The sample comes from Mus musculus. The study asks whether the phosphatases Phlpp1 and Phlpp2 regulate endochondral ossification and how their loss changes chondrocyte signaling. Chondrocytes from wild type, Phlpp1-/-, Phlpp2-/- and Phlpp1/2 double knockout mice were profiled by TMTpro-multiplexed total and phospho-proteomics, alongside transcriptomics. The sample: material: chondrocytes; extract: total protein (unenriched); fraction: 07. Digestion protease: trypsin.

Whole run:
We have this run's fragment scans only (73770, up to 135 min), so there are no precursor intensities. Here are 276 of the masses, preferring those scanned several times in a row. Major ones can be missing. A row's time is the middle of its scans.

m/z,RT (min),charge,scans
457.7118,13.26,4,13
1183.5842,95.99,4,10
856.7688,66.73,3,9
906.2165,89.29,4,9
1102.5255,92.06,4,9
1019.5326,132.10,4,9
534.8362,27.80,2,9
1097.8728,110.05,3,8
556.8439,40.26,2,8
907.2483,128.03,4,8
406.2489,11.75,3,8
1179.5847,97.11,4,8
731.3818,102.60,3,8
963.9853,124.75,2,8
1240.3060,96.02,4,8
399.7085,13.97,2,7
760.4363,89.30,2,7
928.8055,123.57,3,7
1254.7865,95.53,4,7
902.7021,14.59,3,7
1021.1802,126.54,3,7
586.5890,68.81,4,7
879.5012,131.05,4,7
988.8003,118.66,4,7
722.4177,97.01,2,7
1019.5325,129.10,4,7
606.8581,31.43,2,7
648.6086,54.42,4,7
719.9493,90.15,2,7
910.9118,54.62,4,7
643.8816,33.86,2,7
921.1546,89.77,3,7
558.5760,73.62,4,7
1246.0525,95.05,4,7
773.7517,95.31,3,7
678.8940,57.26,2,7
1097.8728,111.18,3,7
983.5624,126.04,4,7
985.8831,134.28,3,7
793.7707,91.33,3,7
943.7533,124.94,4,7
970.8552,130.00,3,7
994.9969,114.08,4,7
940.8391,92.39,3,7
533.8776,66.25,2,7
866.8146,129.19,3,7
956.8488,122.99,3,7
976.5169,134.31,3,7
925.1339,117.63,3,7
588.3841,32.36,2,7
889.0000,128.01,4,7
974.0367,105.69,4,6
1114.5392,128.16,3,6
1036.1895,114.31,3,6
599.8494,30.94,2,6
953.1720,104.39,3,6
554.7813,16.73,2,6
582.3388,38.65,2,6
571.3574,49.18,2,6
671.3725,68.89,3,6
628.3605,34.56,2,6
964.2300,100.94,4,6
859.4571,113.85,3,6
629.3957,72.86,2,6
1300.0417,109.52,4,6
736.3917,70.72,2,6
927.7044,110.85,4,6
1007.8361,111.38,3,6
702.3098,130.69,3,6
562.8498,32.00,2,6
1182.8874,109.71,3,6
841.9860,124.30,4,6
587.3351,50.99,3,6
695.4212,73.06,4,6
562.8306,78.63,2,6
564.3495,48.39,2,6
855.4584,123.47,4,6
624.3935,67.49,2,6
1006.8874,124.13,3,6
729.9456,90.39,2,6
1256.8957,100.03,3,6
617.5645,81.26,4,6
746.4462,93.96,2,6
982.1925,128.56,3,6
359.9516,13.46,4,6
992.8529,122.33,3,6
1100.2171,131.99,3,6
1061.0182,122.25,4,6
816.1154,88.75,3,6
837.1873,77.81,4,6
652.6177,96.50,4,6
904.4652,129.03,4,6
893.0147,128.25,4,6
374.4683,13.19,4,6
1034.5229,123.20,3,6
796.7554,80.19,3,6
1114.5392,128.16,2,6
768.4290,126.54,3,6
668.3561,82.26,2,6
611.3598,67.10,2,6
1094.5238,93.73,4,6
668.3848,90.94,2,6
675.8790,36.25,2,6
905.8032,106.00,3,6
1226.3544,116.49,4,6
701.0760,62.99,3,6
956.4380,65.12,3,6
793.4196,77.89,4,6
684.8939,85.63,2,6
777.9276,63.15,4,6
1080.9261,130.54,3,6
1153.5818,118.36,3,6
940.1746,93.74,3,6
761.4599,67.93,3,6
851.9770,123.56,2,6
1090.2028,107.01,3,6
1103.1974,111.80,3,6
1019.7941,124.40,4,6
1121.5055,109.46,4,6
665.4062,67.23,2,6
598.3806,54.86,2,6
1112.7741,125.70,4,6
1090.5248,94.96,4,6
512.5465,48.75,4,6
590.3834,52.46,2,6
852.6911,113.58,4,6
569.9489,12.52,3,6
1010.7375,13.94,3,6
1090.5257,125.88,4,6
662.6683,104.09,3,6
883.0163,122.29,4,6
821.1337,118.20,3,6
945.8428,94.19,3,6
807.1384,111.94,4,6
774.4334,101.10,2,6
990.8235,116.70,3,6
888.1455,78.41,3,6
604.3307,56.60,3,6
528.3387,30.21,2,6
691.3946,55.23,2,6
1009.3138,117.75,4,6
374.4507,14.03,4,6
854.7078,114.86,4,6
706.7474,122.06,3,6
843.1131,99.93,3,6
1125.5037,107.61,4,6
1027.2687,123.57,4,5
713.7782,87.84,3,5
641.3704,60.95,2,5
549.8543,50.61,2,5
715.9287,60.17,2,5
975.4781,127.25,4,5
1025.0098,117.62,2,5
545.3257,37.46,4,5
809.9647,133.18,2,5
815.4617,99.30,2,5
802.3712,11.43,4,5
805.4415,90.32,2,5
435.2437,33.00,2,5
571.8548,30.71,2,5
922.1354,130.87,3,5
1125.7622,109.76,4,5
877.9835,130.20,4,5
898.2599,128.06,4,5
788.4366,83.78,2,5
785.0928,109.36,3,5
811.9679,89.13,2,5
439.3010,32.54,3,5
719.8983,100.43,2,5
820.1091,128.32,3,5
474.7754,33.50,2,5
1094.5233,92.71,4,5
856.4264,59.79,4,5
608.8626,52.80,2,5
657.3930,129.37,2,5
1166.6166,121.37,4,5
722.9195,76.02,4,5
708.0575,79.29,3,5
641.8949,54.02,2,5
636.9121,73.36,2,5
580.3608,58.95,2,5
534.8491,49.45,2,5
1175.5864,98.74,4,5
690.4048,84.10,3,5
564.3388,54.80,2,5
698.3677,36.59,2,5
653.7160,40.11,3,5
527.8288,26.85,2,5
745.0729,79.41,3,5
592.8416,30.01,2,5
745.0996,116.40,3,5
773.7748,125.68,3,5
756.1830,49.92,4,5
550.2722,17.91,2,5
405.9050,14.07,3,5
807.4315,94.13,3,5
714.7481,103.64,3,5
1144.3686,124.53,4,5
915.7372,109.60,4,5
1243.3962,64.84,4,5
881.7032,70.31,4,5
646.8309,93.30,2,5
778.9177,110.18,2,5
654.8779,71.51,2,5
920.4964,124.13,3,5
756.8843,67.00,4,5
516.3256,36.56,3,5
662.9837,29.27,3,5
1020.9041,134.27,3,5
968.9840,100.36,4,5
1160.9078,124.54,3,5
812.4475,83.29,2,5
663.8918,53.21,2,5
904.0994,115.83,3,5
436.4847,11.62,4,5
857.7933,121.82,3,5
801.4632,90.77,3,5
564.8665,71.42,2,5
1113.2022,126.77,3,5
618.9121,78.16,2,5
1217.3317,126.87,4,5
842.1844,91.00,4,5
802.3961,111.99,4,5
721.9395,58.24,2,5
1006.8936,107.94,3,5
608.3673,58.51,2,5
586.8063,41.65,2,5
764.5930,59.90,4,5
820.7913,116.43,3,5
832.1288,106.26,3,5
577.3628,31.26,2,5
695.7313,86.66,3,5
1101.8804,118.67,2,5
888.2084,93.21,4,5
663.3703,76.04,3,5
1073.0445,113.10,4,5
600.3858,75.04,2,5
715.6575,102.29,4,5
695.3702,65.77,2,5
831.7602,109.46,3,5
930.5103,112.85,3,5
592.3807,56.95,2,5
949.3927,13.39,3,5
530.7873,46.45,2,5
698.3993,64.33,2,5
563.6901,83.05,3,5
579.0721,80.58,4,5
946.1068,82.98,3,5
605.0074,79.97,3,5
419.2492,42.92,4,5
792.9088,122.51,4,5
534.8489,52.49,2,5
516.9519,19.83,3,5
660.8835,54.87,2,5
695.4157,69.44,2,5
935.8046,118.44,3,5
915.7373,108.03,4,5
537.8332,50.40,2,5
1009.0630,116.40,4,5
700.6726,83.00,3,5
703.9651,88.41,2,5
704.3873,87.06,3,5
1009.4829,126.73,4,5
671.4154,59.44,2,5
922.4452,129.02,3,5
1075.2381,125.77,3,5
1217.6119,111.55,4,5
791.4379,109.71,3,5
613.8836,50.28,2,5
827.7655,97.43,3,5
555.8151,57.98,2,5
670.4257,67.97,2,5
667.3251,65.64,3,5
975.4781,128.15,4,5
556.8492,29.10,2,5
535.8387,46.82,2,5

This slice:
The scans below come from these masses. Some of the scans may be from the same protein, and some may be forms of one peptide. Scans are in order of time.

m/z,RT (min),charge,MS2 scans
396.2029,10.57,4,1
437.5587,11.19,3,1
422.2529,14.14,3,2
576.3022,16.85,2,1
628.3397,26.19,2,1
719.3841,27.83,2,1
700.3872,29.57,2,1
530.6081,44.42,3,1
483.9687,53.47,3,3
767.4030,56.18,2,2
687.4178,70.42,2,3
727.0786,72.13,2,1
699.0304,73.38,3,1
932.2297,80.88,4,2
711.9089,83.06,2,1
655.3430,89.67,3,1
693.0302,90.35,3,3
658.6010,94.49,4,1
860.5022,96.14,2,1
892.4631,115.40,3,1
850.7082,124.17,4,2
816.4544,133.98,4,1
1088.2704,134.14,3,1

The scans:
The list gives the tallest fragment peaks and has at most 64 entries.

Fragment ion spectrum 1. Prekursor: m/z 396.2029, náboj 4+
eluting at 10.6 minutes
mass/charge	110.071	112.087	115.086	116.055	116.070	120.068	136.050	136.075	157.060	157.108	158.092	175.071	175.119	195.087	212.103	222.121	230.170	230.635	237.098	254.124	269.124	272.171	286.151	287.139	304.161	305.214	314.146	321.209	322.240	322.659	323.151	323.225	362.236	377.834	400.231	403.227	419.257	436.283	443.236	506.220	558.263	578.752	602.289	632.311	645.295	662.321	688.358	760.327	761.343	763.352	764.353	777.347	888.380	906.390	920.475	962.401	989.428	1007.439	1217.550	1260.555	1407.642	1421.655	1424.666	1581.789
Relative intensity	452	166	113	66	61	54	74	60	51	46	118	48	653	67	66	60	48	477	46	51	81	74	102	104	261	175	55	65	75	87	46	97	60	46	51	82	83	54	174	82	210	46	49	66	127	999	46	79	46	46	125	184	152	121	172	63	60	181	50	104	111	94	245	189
Suggested sequence: (tmtpro)-NRTEN(deam)SDRER - 99%
Protein: Ras GTPase-activating-like protein IQGAP1 (Iqgap1, Q9JKF1)
Identified fragments:
662.32,y5
175.12,y1
230.64,y3 2+
304.16,y2
558.26,y4-NH3
1581.79,p
777.35,y6
1007.44,y8
305.21,cleaved tag
443.24,y3-NH3
920.48,b5
112.09,immonium R-NH3
888.38,y7-H2O
645.30,y5-NH3
906.39,y7
158.09,y1-NH3
286.15,y2-H2O
322.66,y5-H2O 2+
419.26,b1
403.23,b4 2+
760.33,y6-NH3
222.12,y3-NH3 2+
989.43,y8-H2O
157.11,y1-H2O
323.15,y5-NH3 2+

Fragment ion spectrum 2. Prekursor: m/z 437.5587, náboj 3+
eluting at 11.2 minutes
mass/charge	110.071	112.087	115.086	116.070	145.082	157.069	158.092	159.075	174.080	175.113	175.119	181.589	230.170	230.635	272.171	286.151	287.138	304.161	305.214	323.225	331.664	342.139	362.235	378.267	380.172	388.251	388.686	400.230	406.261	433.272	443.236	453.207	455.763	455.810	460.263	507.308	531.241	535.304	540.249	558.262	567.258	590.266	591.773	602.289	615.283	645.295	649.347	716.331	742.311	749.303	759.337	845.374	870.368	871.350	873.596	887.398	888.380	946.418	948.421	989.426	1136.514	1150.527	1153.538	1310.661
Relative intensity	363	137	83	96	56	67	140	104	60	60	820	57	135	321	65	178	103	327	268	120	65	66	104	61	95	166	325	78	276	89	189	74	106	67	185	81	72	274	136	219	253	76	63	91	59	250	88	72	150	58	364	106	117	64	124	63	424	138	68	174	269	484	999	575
Against scan 1, the neutral mass is about 271.13 Da lighter. The peaks in common include scan 1's y1, y2 and y3 2+. Moved by the same mass: that scan's b5 to 649.35 (b3 here).
Suggested sequence: (tmtpro)-TENSDRER - 99%
Protein: Ras GTPase-activating-like protein IQGAP1 (Iqgap1, Q9JKF1)
Identified fragments:
175.12,y1
1310.66,p
888.38,y7-NH3
759.34,y6-NH3
304.16,y2
388.69,y6 2+
230.64,y3 2+
406.26,b1
535.30,b2
305.21,cleaved tag
645.30,y5-NH3
558.26,y4-NH3
443.24,y3-NH3
460.26,y3
286.15,y2-H2O
158.09,y1-NH3
112.09,immonium R-NH3
287.14,y2-NH3
380.17,y6-NH3 2+
649.35,b3
507.31,a2
453.21,y7 2+
331.66,y5 2+
887.40,y7-H2O
378.27,a1

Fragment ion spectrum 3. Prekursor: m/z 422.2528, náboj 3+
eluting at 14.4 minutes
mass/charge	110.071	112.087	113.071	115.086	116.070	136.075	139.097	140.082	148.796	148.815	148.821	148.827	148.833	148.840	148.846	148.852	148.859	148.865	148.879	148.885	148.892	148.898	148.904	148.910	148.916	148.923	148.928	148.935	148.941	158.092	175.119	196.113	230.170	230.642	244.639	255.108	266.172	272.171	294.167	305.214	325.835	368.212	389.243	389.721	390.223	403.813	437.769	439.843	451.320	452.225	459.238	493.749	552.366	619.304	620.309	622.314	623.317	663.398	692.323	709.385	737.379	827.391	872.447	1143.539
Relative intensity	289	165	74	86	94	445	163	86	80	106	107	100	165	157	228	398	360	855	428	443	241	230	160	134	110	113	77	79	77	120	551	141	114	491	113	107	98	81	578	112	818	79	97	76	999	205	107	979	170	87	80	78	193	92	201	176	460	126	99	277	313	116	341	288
Suggested sequence: RHPPPQTK(tmtpro) - 75%
Protein: DIS3-like exonuclease 2 (Dis3l2, Q8CI75), if the peptide is right
Identified fragments:
294.17,b2
110.07,immonium H
552.37,y2
451.32,y1
112.09,immonium R-NH3
196.11,b3 2+
663.40,y3-NH3
244.64,b4 2+
305.21,cleaved tag
437.77,y5 2+
266.17,a2
389.24,y4 2+

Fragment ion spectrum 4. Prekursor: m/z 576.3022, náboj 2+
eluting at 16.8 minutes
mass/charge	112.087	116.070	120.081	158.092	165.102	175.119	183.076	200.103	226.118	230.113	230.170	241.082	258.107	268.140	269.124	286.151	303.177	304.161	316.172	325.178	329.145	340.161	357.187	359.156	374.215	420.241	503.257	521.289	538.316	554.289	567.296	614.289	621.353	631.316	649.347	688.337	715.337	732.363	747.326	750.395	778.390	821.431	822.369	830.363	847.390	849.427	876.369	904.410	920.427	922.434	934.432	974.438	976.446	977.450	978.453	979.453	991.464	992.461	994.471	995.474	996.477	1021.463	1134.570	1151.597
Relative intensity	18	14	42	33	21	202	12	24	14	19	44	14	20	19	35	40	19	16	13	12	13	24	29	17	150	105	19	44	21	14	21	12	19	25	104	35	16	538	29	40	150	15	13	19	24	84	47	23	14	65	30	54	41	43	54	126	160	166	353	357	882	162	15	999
Suggested sequence: (tmtpro)-DTQEAQR - 99%
Protein: Ras GTPase-activating-like protein IQGAP1 (Iqgap1, Q9JKF1)
Identified fragments:
1151.60,p
732.36,y6
175.12,y1
778.39,b4
374.22,y3
420.24,b1
649.35,b3
849.43,b5
521.29,b2
750.40,a4
286.15,y2-NH3
158.09,y1-NH3
357.19,y3-NH3
631.32,y5
567.30,p-H2O 2+
303.18,y2
503.26,y4
621.35,a3
112.09,immonium R-NH3
359.16,internal TQE
715.34,y6-NH3
821.43,a5
329.15,internal QEA
614.29,y5-NH3

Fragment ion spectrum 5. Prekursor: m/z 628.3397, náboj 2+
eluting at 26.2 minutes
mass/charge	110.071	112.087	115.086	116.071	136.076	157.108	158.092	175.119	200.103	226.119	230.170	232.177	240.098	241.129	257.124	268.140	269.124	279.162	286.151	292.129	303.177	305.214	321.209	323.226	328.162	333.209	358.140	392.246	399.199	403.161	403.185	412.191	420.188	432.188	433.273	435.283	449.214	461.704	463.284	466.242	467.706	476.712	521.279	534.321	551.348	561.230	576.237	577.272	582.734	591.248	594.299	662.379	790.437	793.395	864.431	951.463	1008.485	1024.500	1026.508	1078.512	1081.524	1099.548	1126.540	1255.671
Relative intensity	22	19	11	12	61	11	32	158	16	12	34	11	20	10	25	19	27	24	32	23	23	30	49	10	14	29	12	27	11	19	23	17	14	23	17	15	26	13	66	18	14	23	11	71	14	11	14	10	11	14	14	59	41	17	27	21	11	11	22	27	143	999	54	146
Suggested sequence: (tmtpro)-SAAQQYQR - 99%
Protein: Ras GTPase-activating-like protein IQGAP1 (Iqgap1, Q9JKF1)
Identified fragments:
175.12,y1
1255.67,p
534.32,b3
463.28,b2
136.08,immonium Y
662.38,b4
790.44,b5
158.09,y1-NH3
286.15,y2-NH3
305.21,cleaved tag
864.43,y7
392.25,b1
449.21,y3-NH3
303.18,y2
112.09,immonium R-NH3
466.24,y3
793.40,y6
594.30,y4
328.16,internal AQQ
420.19,internal QQY
399.20,internal AAQQ
157.11,y1-H2O
577.27,y4-NH3

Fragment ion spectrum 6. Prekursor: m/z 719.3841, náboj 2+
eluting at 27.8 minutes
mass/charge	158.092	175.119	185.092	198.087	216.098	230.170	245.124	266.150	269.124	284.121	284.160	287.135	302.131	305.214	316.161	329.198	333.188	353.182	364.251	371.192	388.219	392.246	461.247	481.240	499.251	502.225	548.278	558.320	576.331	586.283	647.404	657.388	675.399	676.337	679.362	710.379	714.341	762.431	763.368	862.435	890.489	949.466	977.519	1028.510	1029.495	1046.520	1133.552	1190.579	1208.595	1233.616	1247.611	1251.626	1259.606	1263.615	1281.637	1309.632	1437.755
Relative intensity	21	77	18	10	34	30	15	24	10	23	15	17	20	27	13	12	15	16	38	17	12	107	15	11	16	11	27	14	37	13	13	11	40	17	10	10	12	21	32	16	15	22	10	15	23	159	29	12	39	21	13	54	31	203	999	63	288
Suggested sequence: (tmtpro)-SPSVSQSQASR - 99%
Protein: Activity-dependent neuroprotector homeobox protein (Adnp, Q9Z103)
Identified fragments:
1437.76,p
1046.52,y10
392.25,b1
175.12,y1
675.40,b4
364.25,a1
576.33,b3
763.37,y7
305.21,cleaved tag
548.28,y5
266.15,internal PSV-H2O
1029.50,y10-NH3
949.47,y9
158.09,y1-NH3
762.43,b5
676.34,y6
371.19,internal PSVS
287.14,internal SQA
862.44,y8
499.25,internal PSVSQ
245.12,y2-NH3
284.16,internal PSV
890.49,b6
1028.51,y10-H2O
461.25,y4
333.19,y3
558.32,b3-H2O
647.40,a4
316.16,y3-NH3
586.28,internal PSVSQS
657.39,b4-H2O
269.12,internal SQA-H2O
710.38,p-H2O 2+
977.52,b7

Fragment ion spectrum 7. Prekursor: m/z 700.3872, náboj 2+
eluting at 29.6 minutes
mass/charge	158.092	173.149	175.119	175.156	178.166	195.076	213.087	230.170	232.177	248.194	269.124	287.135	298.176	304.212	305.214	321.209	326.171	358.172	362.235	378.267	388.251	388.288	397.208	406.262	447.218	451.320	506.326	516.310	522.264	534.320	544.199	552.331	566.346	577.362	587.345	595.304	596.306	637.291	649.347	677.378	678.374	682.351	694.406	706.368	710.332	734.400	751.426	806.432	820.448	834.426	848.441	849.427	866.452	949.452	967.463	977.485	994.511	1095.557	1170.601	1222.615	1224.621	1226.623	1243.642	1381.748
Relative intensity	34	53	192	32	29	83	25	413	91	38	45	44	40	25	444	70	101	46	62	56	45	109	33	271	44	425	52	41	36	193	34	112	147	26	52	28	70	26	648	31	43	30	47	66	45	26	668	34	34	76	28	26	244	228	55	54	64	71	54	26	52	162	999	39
Suggested sequence: (tmtpro)-TQN(deam)GQDK(tmtpro) - 99%
Protein: Activity-dependent neuroprotector homeobox protein (Adnp, Q9Z103)
Identified fragments:
751.43,y4
649.35,b3
305.21,cleaved tag
451.32,y1
406.26,b1
866.45,y5
949.45,b6
534.32,b2
566.35,y2
834.43,b5
706.37,b4
994.51,y6
378.27,a1
977.49,y6-NH3
506.33,a2
694.41,y3
678.37,a4
516.31,b2-H2O
806.43,a5
677.38,y3-NH3
848.44,y5-H2O
849.43,y5-NH3
734.40,y4-NH3

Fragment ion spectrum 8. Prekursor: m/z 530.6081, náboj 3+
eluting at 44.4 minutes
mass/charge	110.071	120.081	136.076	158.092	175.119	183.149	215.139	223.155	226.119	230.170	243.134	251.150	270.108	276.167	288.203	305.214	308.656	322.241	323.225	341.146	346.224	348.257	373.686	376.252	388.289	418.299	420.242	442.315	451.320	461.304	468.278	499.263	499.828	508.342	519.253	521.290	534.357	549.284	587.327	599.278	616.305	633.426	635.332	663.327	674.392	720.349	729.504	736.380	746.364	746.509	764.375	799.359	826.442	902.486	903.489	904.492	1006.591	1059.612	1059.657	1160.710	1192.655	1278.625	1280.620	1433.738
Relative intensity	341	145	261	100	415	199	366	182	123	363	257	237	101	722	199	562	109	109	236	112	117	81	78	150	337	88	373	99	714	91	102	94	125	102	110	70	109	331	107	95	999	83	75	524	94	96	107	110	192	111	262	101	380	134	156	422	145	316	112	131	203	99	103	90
Suggested sequence: (tmtpro)-DENTPIPQDTR - 99%
Protein: DIS3-like exonuclease 2 (Dis3l2, Q8CI75)
Identified fragments:
616.31,y5
276.17,y2
305.21,cleaved tag
663.33,b3
175.12,y1
826.44,y7
420.24,b1
549.28,b2
764.38,b4
746.36,b4-H2O
341.15,internal PQD
519.25,y4
736.38,a4
308.66,y5 2+
158.09,y1-NH3
599.28,y5-NH3
635.33,a3
521.29,a2

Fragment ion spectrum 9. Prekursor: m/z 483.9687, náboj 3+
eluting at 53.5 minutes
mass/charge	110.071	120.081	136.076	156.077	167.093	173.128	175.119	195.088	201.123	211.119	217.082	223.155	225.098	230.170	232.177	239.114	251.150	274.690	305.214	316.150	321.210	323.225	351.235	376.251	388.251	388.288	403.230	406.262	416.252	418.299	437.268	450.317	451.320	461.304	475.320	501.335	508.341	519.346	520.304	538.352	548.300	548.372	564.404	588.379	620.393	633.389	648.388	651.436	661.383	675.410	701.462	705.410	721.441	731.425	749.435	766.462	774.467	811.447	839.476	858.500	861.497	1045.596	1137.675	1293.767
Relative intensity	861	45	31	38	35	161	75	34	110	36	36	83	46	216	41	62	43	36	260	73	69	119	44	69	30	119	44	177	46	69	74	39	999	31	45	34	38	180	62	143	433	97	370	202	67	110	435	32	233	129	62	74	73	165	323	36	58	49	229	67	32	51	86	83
Suggested sequence: (tmtpro)-TLETHIK(tmtpro) - 95%
Protein: Activity-dependent neuroprotector homeobox protein (Adnp, Q9Z103)
Identified fragments:
451.32,y1
110.07,immonium H
648.39,b3
564.40,y2
749.44,b4
305.21,cleaved tag
519.35,b2
406.26,b1
731.43,b4-H2O
223.16,internal HI-CO
721.44,a4
620.39,a3
239.11,internal TH
701.46,y3
351.24,y3 2+
251.15,internal HI
211.12,internal TH-CO
501.34,b2-H2O

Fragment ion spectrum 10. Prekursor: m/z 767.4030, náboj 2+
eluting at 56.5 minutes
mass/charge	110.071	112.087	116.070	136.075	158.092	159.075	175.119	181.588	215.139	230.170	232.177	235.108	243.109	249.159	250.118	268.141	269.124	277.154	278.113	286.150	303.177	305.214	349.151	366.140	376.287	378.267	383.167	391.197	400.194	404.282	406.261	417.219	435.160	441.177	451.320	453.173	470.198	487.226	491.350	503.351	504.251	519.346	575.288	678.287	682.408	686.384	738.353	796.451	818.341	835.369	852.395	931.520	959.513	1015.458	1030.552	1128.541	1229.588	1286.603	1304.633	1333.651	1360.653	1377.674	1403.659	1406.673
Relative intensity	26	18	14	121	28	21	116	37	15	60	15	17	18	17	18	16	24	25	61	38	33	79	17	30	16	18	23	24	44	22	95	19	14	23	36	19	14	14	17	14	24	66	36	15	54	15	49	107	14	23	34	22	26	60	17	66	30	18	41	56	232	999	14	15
Suggested sequence: (tmtpro)-TLYNYASNQR - 99%
Protein: Ras GTPase-activating-like protein IQGAP1 (Iqgap1, Q9JKF1) (or a close relative)
Identified fragments:
136.08,immonium Y
175.12,y1
796.45,b4
406.26,b1
305.21,cleaved tag
519.35,b2
1128.54,y9
1015.46,y8
682.41,b3
738.35,y6
400.19,y3-NH3
286.15,y2-NH3
575.29,y5
852.40,y7
303.18,y2
158.09,y1-NH3
959.51,b5
504.25,y4
391.20,internal LYN
835.37,y7-NH3
441.18,internal YNY
931.52,a5
417.22,y3
378.27,a1
112.09,immonium R-NH3
491.35,a2
349.15,internal NYA
1030.55,b6
487.23,y4-NH3

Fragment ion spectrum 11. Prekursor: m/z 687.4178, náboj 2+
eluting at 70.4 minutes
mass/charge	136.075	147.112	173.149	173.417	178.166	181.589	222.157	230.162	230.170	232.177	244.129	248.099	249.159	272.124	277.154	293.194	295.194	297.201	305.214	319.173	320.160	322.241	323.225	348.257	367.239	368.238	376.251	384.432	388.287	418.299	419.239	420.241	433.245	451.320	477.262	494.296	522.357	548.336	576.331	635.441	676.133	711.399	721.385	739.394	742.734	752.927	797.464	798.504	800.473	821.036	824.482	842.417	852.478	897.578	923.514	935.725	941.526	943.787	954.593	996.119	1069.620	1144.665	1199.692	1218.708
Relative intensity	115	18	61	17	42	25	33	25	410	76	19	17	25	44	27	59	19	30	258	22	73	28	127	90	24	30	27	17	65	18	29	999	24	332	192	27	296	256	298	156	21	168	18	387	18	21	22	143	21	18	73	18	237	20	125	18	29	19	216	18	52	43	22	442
Suggested sequence: (tmtpro)-N(deam)GVYLAK(tmtpro) - 99%
Protein: Ras GTPase-activating-like protein IQGAP1 (Iqgap1, Q9JKF1) (or a close relative)
Identified fragments:
420.24,b1
739.39,b4
451.32,y1
576.33,b3
522.36,y2
305.21,cleaved tag
548.34,a3
852.48,b5
954.59,y6
477.26,b2
711.40,a4
635.44,y3
798.50,y4
923.51,b6
136.08,immonium Y
320.16,internal GVY
824.48,a5
277.15,internal YL
249.16,internal YL-CO
433.25,internal GVYL
897.58,y5
721.39,b4-H2O

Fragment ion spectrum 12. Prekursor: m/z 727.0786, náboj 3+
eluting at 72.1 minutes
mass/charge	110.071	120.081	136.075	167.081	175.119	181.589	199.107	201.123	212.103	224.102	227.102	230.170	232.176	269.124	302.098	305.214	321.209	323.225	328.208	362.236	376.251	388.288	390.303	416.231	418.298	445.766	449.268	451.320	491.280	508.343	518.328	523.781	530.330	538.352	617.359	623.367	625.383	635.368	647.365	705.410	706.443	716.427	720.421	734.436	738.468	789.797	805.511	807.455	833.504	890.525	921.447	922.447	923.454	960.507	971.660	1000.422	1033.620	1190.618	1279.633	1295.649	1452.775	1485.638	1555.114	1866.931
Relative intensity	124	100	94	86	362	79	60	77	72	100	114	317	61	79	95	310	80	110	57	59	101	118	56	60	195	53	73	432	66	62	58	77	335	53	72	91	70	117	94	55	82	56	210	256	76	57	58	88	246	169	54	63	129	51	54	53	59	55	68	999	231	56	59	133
Suggested sequence: (tmtpro)-GVSSVVGPSAVGASPGDK(tmtpro) - 99%
Protein: DIS3-like exonuclease 2 (Dis3l2, Q8CI75)
Identified fragments:
451.32,y1
530.33,b3-H2O
305.21,cleaved tag
734.44,b5
833.50,b6
720.42,y4
890.53,b7
635.37,b4
623.37,y3
807.46,y5
706.44,a5
617.36,b4-H2O
362.24,b1
805.51,a6
716.43,b5-H2O

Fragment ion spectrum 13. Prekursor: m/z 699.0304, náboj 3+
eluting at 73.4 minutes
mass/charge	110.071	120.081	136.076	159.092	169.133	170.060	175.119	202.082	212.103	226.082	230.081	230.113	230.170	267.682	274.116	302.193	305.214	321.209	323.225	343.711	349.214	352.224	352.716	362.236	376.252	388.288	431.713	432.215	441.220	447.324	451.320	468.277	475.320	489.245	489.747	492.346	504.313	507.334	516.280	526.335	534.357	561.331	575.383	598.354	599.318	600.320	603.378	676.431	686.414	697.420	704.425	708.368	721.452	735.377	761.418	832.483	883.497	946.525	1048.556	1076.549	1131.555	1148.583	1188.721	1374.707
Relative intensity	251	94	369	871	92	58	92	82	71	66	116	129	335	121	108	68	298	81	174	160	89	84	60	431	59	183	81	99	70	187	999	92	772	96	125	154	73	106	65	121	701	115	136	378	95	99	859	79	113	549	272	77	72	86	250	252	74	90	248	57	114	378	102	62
Suggested sequence: (tmtpro)-GLQTQNSDWYM(ox)K(tmtpro) - 99%
Protein: Ras GTPase-activating-like protein IQGAP1 (Iqgap1, Q9JKF1)
Identified fragments:
451.32,y1
159.09,immonium W
603.38,b3
475.32,b2
534.36,y2-CH4SO
697.42,y3-CH4SO
362.24,b1
598.35,y2
1148.58,b8
136.08,immonium Y
305.21,cleaved tag
704.43,b4
832.48,b5
761.42,y3
447.32,a2
575.38,a3
230.11,internal QT
1131.56,b8-NH3
686.41,b4-H2O
946.53,b6
202.08,internal NS
676.43,a4
883.50,y4-CH4SO
212.10,internal QT-H2O

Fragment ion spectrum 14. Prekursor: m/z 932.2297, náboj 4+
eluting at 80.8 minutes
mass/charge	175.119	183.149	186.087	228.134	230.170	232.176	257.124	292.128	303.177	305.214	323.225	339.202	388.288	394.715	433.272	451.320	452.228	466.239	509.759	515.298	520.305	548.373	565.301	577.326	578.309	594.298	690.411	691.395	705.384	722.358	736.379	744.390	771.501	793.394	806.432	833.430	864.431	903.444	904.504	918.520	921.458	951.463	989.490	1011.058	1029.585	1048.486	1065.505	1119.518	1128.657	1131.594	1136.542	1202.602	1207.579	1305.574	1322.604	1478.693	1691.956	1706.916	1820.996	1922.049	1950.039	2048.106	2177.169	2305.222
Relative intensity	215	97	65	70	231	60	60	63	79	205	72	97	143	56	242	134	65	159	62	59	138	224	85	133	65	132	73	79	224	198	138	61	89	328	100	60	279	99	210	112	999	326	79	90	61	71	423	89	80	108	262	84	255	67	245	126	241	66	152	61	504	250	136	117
Compared with scan 5, this peptide measures about 2470.22 Da heavier. Shared peaks include scan 5's y1, y2, y3, y4, y6 and y7.
Suggested sequence: (tmtpro)-QSGQTDPLQK(tmtpro)EEVQAGVDAANSAAQQYQR - 99%
Protein: Ras GTPase-activating-like protein IQGAP1 (Iqgap1, Q9JKF1)
Identified fragments:
921.46,b6
1950.04,b12
1065.51,y9
793.39,y6
951.46,y8
864.43,y7
1136.54,y10
1207.58,y11
1322.60,y12
433.27,b1
1691.96,b10
705.38,b4
175.12,y1
305.21,cleaved tag
722.36,y5
466.24,y3
1821.00,b11
520.31,b2
2177.17,b14
577.33,b3
594.30,y4
1478.69,y14
2305.22,b16
1131.59,b8
806.43,b5
903.44,b6-H2O
339.20,internal PLQ
1119.52,y10-NH3
771.50,internal PLQK(tmtpro)
303.18,y2
691.40,internal K(tmtpro)EE
690.41,internal QK(tmtpro)E
1048.49,y9-NH3
228.13,internal VQ
1305.57,y12-NH3
186.09,internal GQ
292.13,internal QY
1029.59,internal PLQK(tmtpro)EE
1922.05,a12
257.12,internal QQ

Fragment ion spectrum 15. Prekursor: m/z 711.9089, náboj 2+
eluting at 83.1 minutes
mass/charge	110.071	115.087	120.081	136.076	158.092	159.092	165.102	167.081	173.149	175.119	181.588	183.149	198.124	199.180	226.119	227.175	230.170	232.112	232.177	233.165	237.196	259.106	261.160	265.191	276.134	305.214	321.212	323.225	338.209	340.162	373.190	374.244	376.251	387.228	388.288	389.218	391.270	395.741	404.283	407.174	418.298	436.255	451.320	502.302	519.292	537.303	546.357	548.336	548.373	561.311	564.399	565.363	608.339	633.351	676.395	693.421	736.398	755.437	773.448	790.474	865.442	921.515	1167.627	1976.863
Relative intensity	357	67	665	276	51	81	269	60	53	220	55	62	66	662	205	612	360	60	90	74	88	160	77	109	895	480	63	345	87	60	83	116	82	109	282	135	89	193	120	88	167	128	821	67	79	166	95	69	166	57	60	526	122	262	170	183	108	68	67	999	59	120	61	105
Suggested sequence: LIFQMPQNK(tmtpro) - 99%
Protein: Ras GTPase-activating-like protein IQGAP1 (Iqgap1, Q9JKF1) (or a close relative)
Identified fragments:
790.47,y4
276.13,internal FQ
451.32,y1
120.08,immonium F
199.18,a2
227.18,b2
565.36,y2
305.21,cleaved tag
226.12,internal PQ
395.74,y4 2+
693.42,y3
676.40,y3-NH3
389.22,internal IFQ
921.52,y5
374.24,b3
387.23,y4-NH3 2+
407.17,internal FQM
261.16,internal IF
233.17,internal IF-CO
548.34,y2-NH3
502.30,b4
773.45,y4-NH3
198.12,internal PQ-CO
340.16,internal PQN

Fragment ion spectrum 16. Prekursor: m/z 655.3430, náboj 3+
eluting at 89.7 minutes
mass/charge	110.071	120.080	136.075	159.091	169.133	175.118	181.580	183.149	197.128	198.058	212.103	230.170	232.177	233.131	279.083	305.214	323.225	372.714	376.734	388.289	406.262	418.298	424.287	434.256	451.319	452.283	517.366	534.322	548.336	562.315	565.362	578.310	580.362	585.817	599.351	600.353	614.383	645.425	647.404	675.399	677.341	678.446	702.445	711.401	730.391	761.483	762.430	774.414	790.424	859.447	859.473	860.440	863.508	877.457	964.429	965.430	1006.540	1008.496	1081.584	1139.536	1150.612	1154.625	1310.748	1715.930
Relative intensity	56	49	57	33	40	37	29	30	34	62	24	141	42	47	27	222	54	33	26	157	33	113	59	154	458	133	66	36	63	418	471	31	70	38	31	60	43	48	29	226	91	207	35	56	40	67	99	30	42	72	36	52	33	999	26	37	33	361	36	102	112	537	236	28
Suggested sequence: (tmtpro)-EQLSDMMM(ox)INK(tmtpro) - 95%
Protein: Ras GTPase-activating-like protein IQGAP1 (Iqgap1, Q9JKF1)
Identified fragments:
877.46,b5
565.36,y2
451.32,y1
562.32,b2
1008.50,b6
675.40,b3
305.21,cleaved tag
678.45,y3
434.26,b1
1139.54,b7
762.43,b4
859.45,b5-H2O
761.48,y4-CH4SO
548.34,y2-NH3
534.32,a2
406.26,a1
647.40,a3
279.08,internal MM(ox)

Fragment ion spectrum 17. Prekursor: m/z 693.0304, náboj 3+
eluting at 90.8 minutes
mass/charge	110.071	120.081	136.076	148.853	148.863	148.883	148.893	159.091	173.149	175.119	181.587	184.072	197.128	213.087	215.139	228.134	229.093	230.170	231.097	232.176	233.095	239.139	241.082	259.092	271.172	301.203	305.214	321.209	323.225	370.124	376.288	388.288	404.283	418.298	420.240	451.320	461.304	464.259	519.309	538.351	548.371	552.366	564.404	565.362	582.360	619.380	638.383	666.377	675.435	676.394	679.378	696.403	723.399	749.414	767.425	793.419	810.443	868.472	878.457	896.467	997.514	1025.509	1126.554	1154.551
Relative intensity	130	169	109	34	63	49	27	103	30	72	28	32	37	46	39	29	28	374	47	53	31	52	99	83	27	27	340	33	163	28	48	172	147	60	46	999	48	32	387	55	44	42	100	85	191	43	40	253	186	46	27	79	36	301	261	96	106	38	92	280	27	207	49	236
Suggested sequence: (tmtpro)-VDFTEEEINNMK(tmtpro) - 99%
Protein: Ras GTPase-activating-like protein IQGAP1 (Iqgap1, Q9JKF1)
Identified fragments:
451.32,y1
519.31,b2
305.21,cleaved tag
749.41,b4-H2O
896.47,b5
767.43,b4
666.38,b3
1154.55,b7
1025.51,b6
582.36,y2
120.08,immonium F
404.28,b1
810.44,y4
241.08,internal EE-H2O
793.42,y4-NH3
878.46,b5-H2O
259.09,internal EE
696.40,y3
1126.55,a7
376.29,a1
231.10,internal TE
213.09,internal TE-H2O
638.38,a3
868.47,a5
228.13,internal IN
229.09,internal NN
679.38,y3-NH3
997.51,a6

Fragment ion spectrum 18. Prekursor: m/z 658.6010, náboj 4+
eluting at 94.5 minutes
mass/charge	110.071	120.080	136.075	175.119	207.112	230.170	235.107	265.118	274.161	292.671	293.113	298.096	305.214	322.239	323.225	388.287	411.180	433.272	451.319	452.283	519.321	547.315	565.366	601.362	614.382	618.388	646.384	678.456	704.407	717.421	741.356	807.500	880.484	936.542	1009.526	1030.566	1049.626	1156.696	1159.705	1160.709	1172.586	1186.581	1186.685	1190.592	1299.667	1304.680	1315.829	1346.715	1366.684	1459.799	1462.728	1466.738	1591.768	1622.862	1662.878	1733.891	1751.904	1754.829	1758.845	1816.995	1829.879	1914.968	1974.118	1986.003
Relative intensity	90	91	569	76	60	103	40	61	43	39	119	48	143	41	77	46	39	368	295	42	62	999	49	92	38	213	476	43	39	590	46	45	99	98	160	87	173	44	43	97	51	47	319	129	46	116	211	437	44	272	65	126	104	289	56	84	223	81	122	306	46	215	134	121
Suggested sequence: (tmtpro)-QNVAYEYLC(cam)HLEEAK(tmtpro)R - 99%
Protein: Ras GTPase-activating-like protein IQGAP1 (Iqgap1, Q9JKF1)
Identified fragments:
547.32,b2
717.42,b4
136.08,immonium Y
646.38,b3
1346.72,y8
433.27,b1
1186.69,y7
1622.86,y10
1459.80,y9
1751.90,y11
1914.97,y12
618.39,a3
1049.63,y6
1009.53,b6
305.21,cleaved tag
1986.00,y13
293.11,internal YE
880.48,b5
936.54,y5
110.07,immonium H
1733.89,y11-H2O
175.12,y1
519.32,a2
265.12,internal YE-CO
207.11,internal AY-CO
1172.59,b7
298.10,internal C(cam)H
807.50,y4
678.46,y3
235.11,internal AY
411.18,internal LC(cam)H

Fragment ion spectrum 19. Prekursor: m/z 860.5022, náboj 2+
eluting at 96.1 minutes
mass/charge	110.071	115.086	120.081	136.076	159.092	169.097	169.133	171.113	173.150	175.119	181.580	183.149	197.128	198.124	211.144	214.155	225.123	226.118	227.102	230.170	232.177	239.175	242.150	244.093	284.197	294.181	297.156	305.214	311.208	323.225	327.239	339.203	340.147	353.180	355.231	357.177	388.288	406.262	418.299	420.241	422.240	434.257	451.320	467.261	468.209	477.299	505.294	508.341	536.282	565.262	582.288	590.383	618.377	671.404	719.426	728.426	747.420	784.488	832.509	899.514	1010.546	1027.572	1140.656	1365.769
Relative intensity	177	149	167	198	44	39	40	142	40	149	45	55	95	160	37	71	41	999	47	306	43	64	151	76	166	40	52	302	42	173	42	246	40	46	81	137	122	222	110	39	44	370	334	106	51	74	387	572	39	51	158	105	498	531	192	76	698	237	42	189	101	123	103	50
Suggested sequence: LGLAPQIQDLYGK(tmtpro) - 99%
Protein: Ras GTPase-activating-like protein IQGAP1 (Iqgap1, Q9JKF1)
Identified fragments:
508.34,y2
671.40,y3
451.32,y1
305.21,cleaved tag
339.20,internal PQI
784.49,y4
136.08,immonium Y
899.51,y5
284.20,b3
582.29,internal PQIQD
242.15,internal GLA
171.11,b2
357.18,internal IQD
1027.57,y6
467.26,internal PQIQ
1140.66,y7
1010.55,y6-NH3
355.23,b4
297.16,internal APQ
1365.77,y9
327.24,a4

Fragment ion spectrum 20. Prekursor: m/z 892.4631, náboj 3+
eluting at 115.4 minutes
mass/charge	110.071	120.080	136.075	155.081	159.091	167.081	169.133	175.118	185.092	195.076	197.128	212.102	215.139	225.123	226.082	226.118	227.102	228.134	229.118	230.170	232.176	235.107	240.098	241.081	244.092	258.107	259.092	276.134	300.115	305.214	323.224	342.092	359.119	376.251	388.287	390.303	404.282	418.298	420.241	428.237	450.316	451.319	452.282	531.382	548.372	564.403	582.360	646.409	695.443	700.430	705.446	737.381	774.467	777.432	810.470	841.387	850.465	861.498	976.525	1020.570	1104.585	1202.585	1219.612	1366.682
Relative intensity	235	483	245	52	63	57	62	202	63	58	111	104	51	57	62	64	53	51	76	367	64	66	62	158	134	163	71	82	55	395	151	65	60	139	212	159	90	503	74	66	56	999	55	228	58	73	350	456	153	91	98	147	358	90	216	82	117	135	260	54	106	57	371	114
Suggested sequence: (tmtpro)-LLDQSDQDFQEELDLMK(tmtpro) - 99%
Protein: Ras GTPase-activating-like protein IQGAP1 (Iqgap1, Q9JKF1)
Identified fragments:
451.32,y1
418.30,b1
120.08,immonium F
646.41,b3
305.21,cleaved tag
1219.61,b8
774.47,b4
582.36,y2
976.53,b6
531.38,b2
810.47,y4
258.11,internal QE
390.30,a1
241.08,internal EE-H2O
695.44,y3
861.50,b5
244.09,internal DQ
1366.68,b9
1104.59,b7
276.13,internal FQ
229.12,internal LD
259.09,internal EE
240.10,internal QE-H2O
359.12,internal DQD
1202.59,b8-NH3

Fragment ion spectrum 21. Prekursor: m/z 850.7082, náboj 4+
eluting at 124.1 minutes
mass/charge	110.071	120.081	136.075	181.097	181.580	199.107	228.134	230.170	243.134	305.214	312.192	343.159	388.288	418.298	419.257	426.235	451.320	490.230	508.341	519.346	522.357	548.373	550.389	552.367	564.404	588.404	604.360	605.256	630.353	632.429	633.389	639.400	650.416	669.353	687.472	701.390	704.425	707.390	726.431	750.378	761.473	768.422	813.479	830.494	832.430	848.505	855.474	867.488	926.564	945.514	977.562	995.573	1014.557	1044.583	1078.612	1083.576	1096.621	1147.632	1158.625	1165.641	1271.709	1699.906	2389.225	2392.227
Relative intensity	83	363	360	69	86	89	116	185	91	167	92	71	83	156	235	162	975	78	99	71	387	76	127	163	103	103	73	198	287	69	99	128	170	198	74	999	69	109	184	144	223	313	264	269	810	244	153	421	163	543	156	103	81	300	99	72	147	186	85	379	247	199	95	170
Suggested sequence: (tmtpro)-NPNAMLVNLEEGLAPTYQDVLYQAK(tmtpro) - 99%
Protein: Ras GTPase-activating-like protein IQGAP1 (Iqgap1, Q9JKF1)
Identified fragments:
701.39,b4
451.32,y1
832.43,b5
945.51,b6
522.36,y2
136.08,immonium Y
1044.58,b7
630.35,b3
813.48,y4
1271.71,b9
419.26,b1
1699.91,b13
605.26,internal PTYQD
650.42,y3
305.21,cleaved tag
926.56,y5
228.13,internal NL
707.39,y9-H2O 2+
633.39,y3-NH3
243.13,internal LE
199.11,internal PT
1158.63,b8
490.23,internal PTYQ
343.16,internal QDV
181.10,internal PT-H2O

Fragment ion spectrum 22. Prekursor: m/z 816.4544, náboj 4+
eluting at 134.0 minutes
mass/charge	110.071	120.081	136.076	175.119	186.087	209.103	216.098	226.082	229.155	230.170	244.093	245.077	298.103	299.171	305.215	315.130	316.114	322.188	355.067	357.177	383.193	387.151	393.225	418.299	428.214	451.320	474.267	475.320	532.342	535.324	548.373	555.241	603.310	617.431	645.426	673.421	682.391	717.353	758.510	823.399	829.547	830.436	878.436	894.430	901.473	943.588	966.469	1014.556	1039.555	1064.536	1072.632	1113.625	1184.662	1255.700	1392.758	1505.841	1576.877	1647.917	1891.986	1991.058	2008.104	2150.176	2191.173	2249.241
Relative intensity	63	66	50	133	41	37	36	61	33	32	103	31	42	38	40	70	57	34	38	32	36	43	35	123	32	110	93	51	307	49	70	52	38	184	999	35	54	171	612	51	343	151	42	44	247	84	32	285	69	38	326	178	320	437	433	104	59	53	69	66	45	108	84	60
Suggested sequence: (tmtpro)-IGGILANELSVDEAALHAAVIAINEAIDR - 99%
Protein: Ras GTPase-activating-like protein IQGAP1 (Iqgap1, Q9JKF1)
Identified fragments:
645.43,b4
758.51,b5
1255.70,y12
1392.76,y13
829.55,b6
1072.63,b8
1184.66,y11
532.34,b3
1014.56,y9
901.47,y8
617.43,a4
1113.63,y10
717.35,y6
830.44,y7
175.12,y1
418.30,b1
2150.18,b19
1505.84,y14
244.09,internal NE
474.27,y4
2191.17,y21
943.59,b7
315.13,internal ANE
1891.99,y18
1039.56,y20 2+
1991.06,y19
110.07,immonium H
226.08,internal NE-H2O
2249.24,b20
1576.88,y15
316.11,internal DEA
1647.92,y16
475.32,b2
2008.10,b17
387.15,internal DEAA
298.10,internal DEA-H2O
186.09,internal AN
305.22,cleaved tag
603.31,y5
299.17,internal LAN
209.10,internal HA
216.10,internal NE-CO
393.23,internal AALH
322.19,internal ALH
357.18,internal NEL
428.21,internal LANE
245.08,internal DE

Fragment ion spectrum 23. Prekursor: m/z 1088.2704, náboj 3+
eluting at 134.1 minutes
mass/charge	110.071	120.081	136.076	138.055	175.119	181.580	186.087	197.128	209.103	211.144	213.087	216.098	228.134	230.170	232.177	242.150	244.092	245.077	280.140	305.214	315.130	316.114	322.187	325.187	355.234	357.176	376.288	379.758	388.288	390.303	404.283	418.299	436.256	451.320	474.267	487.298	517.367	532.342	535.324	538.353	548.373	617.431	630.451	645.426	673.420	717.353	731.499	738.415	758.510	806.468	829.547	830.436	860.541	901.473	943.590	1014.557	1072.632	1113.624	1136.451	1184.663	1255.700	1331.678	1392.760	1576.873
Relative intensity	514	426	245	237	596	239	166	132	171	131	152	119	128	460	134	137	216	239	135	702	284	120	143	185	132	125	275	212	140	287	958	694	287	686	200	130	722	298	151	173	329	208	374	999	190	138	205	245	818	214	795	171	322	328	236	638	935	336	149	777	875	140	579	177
The same neutral mass as scan 22, in a different charge state and at about the same time. Recurring here: that scan's y7, y8, y9, y10, y11, y12, y13 and y15.
Suggested sequence: (tmtpro)-IGGILANELSVDEAALHAAVIAINEAIDR - 99%
Protein: Ras GTPase-activating-like protein IQGAP1 (Iqgap1, Q9JKF1)
Identified fragments:
645.43,b4
1072.63,b8
1255.70,y12
758.51,b5
829.55,b6
1184.66,y11
305.21,cleaved tag
418.30,b1
1014.56,y9
175.12,y1
1392.76,y13
110.07,immonium H
1113.62,y10
901.47,y8
532.34,b3
390.30,a1
315.13,internal ANE
245.08,internal DE
943.59,b7
244.09,internal NE
617.43,a4
474.27,y4
1576.87,y15
209.10,internal HA
830.44,y7
186.09,internal AN
322.19,internal ALH
717.35,y6
242.15,internal AAV
280.14,internal HAA
355.23,internal GILA
228.13,internal IN
357.18,internal NEL
316.11,internal DEA
216.10,internal NE-CO

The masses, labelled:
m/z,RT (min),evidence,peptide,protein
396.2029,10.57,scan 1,(tmtpro)-NRTEN(deam)SDRER,Iqgap1
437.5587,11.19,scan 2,(tmtpro)-TENSDRER,Iqgap1
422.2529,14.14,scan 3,RHPPPQTK(tmtpro) (uncertain),"Dis3l2, if the peptide is right"
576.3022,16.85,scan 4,(tmtpro)-DTQEAQR,Iqgap1
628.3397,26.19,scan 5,(tmtpro)-SAAQQYQR,Iqgap1
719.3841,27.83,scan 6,(tmtpro)-SPSVSQSQASR,Adnp
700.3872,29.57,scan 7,(tmtpro)-TQN(deam)GQDK(tmtpro),Adnp
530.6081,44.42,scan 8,(tmtpro)-DENTPIPQDTR,Dis3l2
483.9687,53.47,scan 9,(tmtpro)-TLETHIK(tmtpro),Adnp
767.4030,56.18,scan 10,(tmtpro)-TLYNYASNQR,Iqgap1 (or a close relative)
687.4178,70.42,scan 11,(tmtpro)-N(deam)GVYLAK(tmtpro),Iqgap1 (or a close relative)
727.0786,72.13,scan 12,(tmtpro)-GVSSVVGPSAVGASPGDK(tmtpro),Dis3l2
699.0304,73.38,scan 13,(tmtpro)-GLQTQNSDWYM(ox)K(tmtpro),Iqgap1
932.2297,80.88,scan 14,(tmtpro)-QSGQTDPLQK(tmtpro)EEVQAGVDAANSAAQQYQR,Iqgap1
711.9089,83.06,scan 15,LIFQMPQNK(tmtpro),Iqgap1 (or a close relative)
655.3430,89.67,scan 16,(tmtpro)-EQLSDMMM(ox)INK(tmtpro),Iqgap1
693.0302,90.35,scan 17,(tmtpro)-VDFTEEEINNMK(tmtpro),Iqgap1
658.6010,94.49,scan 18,(tmtpro)-QNVAYEYLC(cam)HLEEAK(tmtpro)R,Iqgap1
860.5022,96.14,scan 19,LGLAPQIQDLYGK(tmtpro),Iqgap1
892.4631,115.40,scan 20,(tmtpro)-LLDQSDQDFQEELDLMK(tmtpro),Iqgap1
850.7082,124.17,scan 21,(tmtpro)-NPNAMLVNLEEGLAPTYQDVLYQAK(tmtpro),Iqgap1
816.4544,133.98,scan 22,(tmtpro)-IGGILANELSVDEAALHAAVIAINEAIDR,Iqgap1
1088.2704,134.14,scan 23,(tmtpro)-IGGILANELSVDEAALHAAVIAINEAIDR,Iqgap1

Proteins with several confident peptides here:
- Scans 1, 2, 4, 5, 10, 11, 13, 14, 15, 16, 17, 18, 19, 20, 21, 22 and 23: 16 peptides of Ras GTPase-activating-like protein IQGAP1 (Iqgap1, Q9JKF1). These scans cover residues 37-52, 74-80, 162-186, 202-230, 242-266, 275-284, 337-348, 359-387, 616-622, 875-891, 943-953, 989-997 and 1008-1017 of its 1657 residues. 3 of the peptides could also come from a close relative.
- Scans 6, 7 and 9: 3 peptides of Activity-dependent neuroprotector homeobox protein (Adnp, Q9Z103). These scans cover residues 120-126, 408-418 and 692-698 of its 1108 residues.
- Scans 8 and 12: 2 peptides of DIS3-like exonuclease 2 (Dis3l2, Q8CI75). These scans cover residues 18-35 and 210-220 of its 870 residues. Scan 3 may belong here too.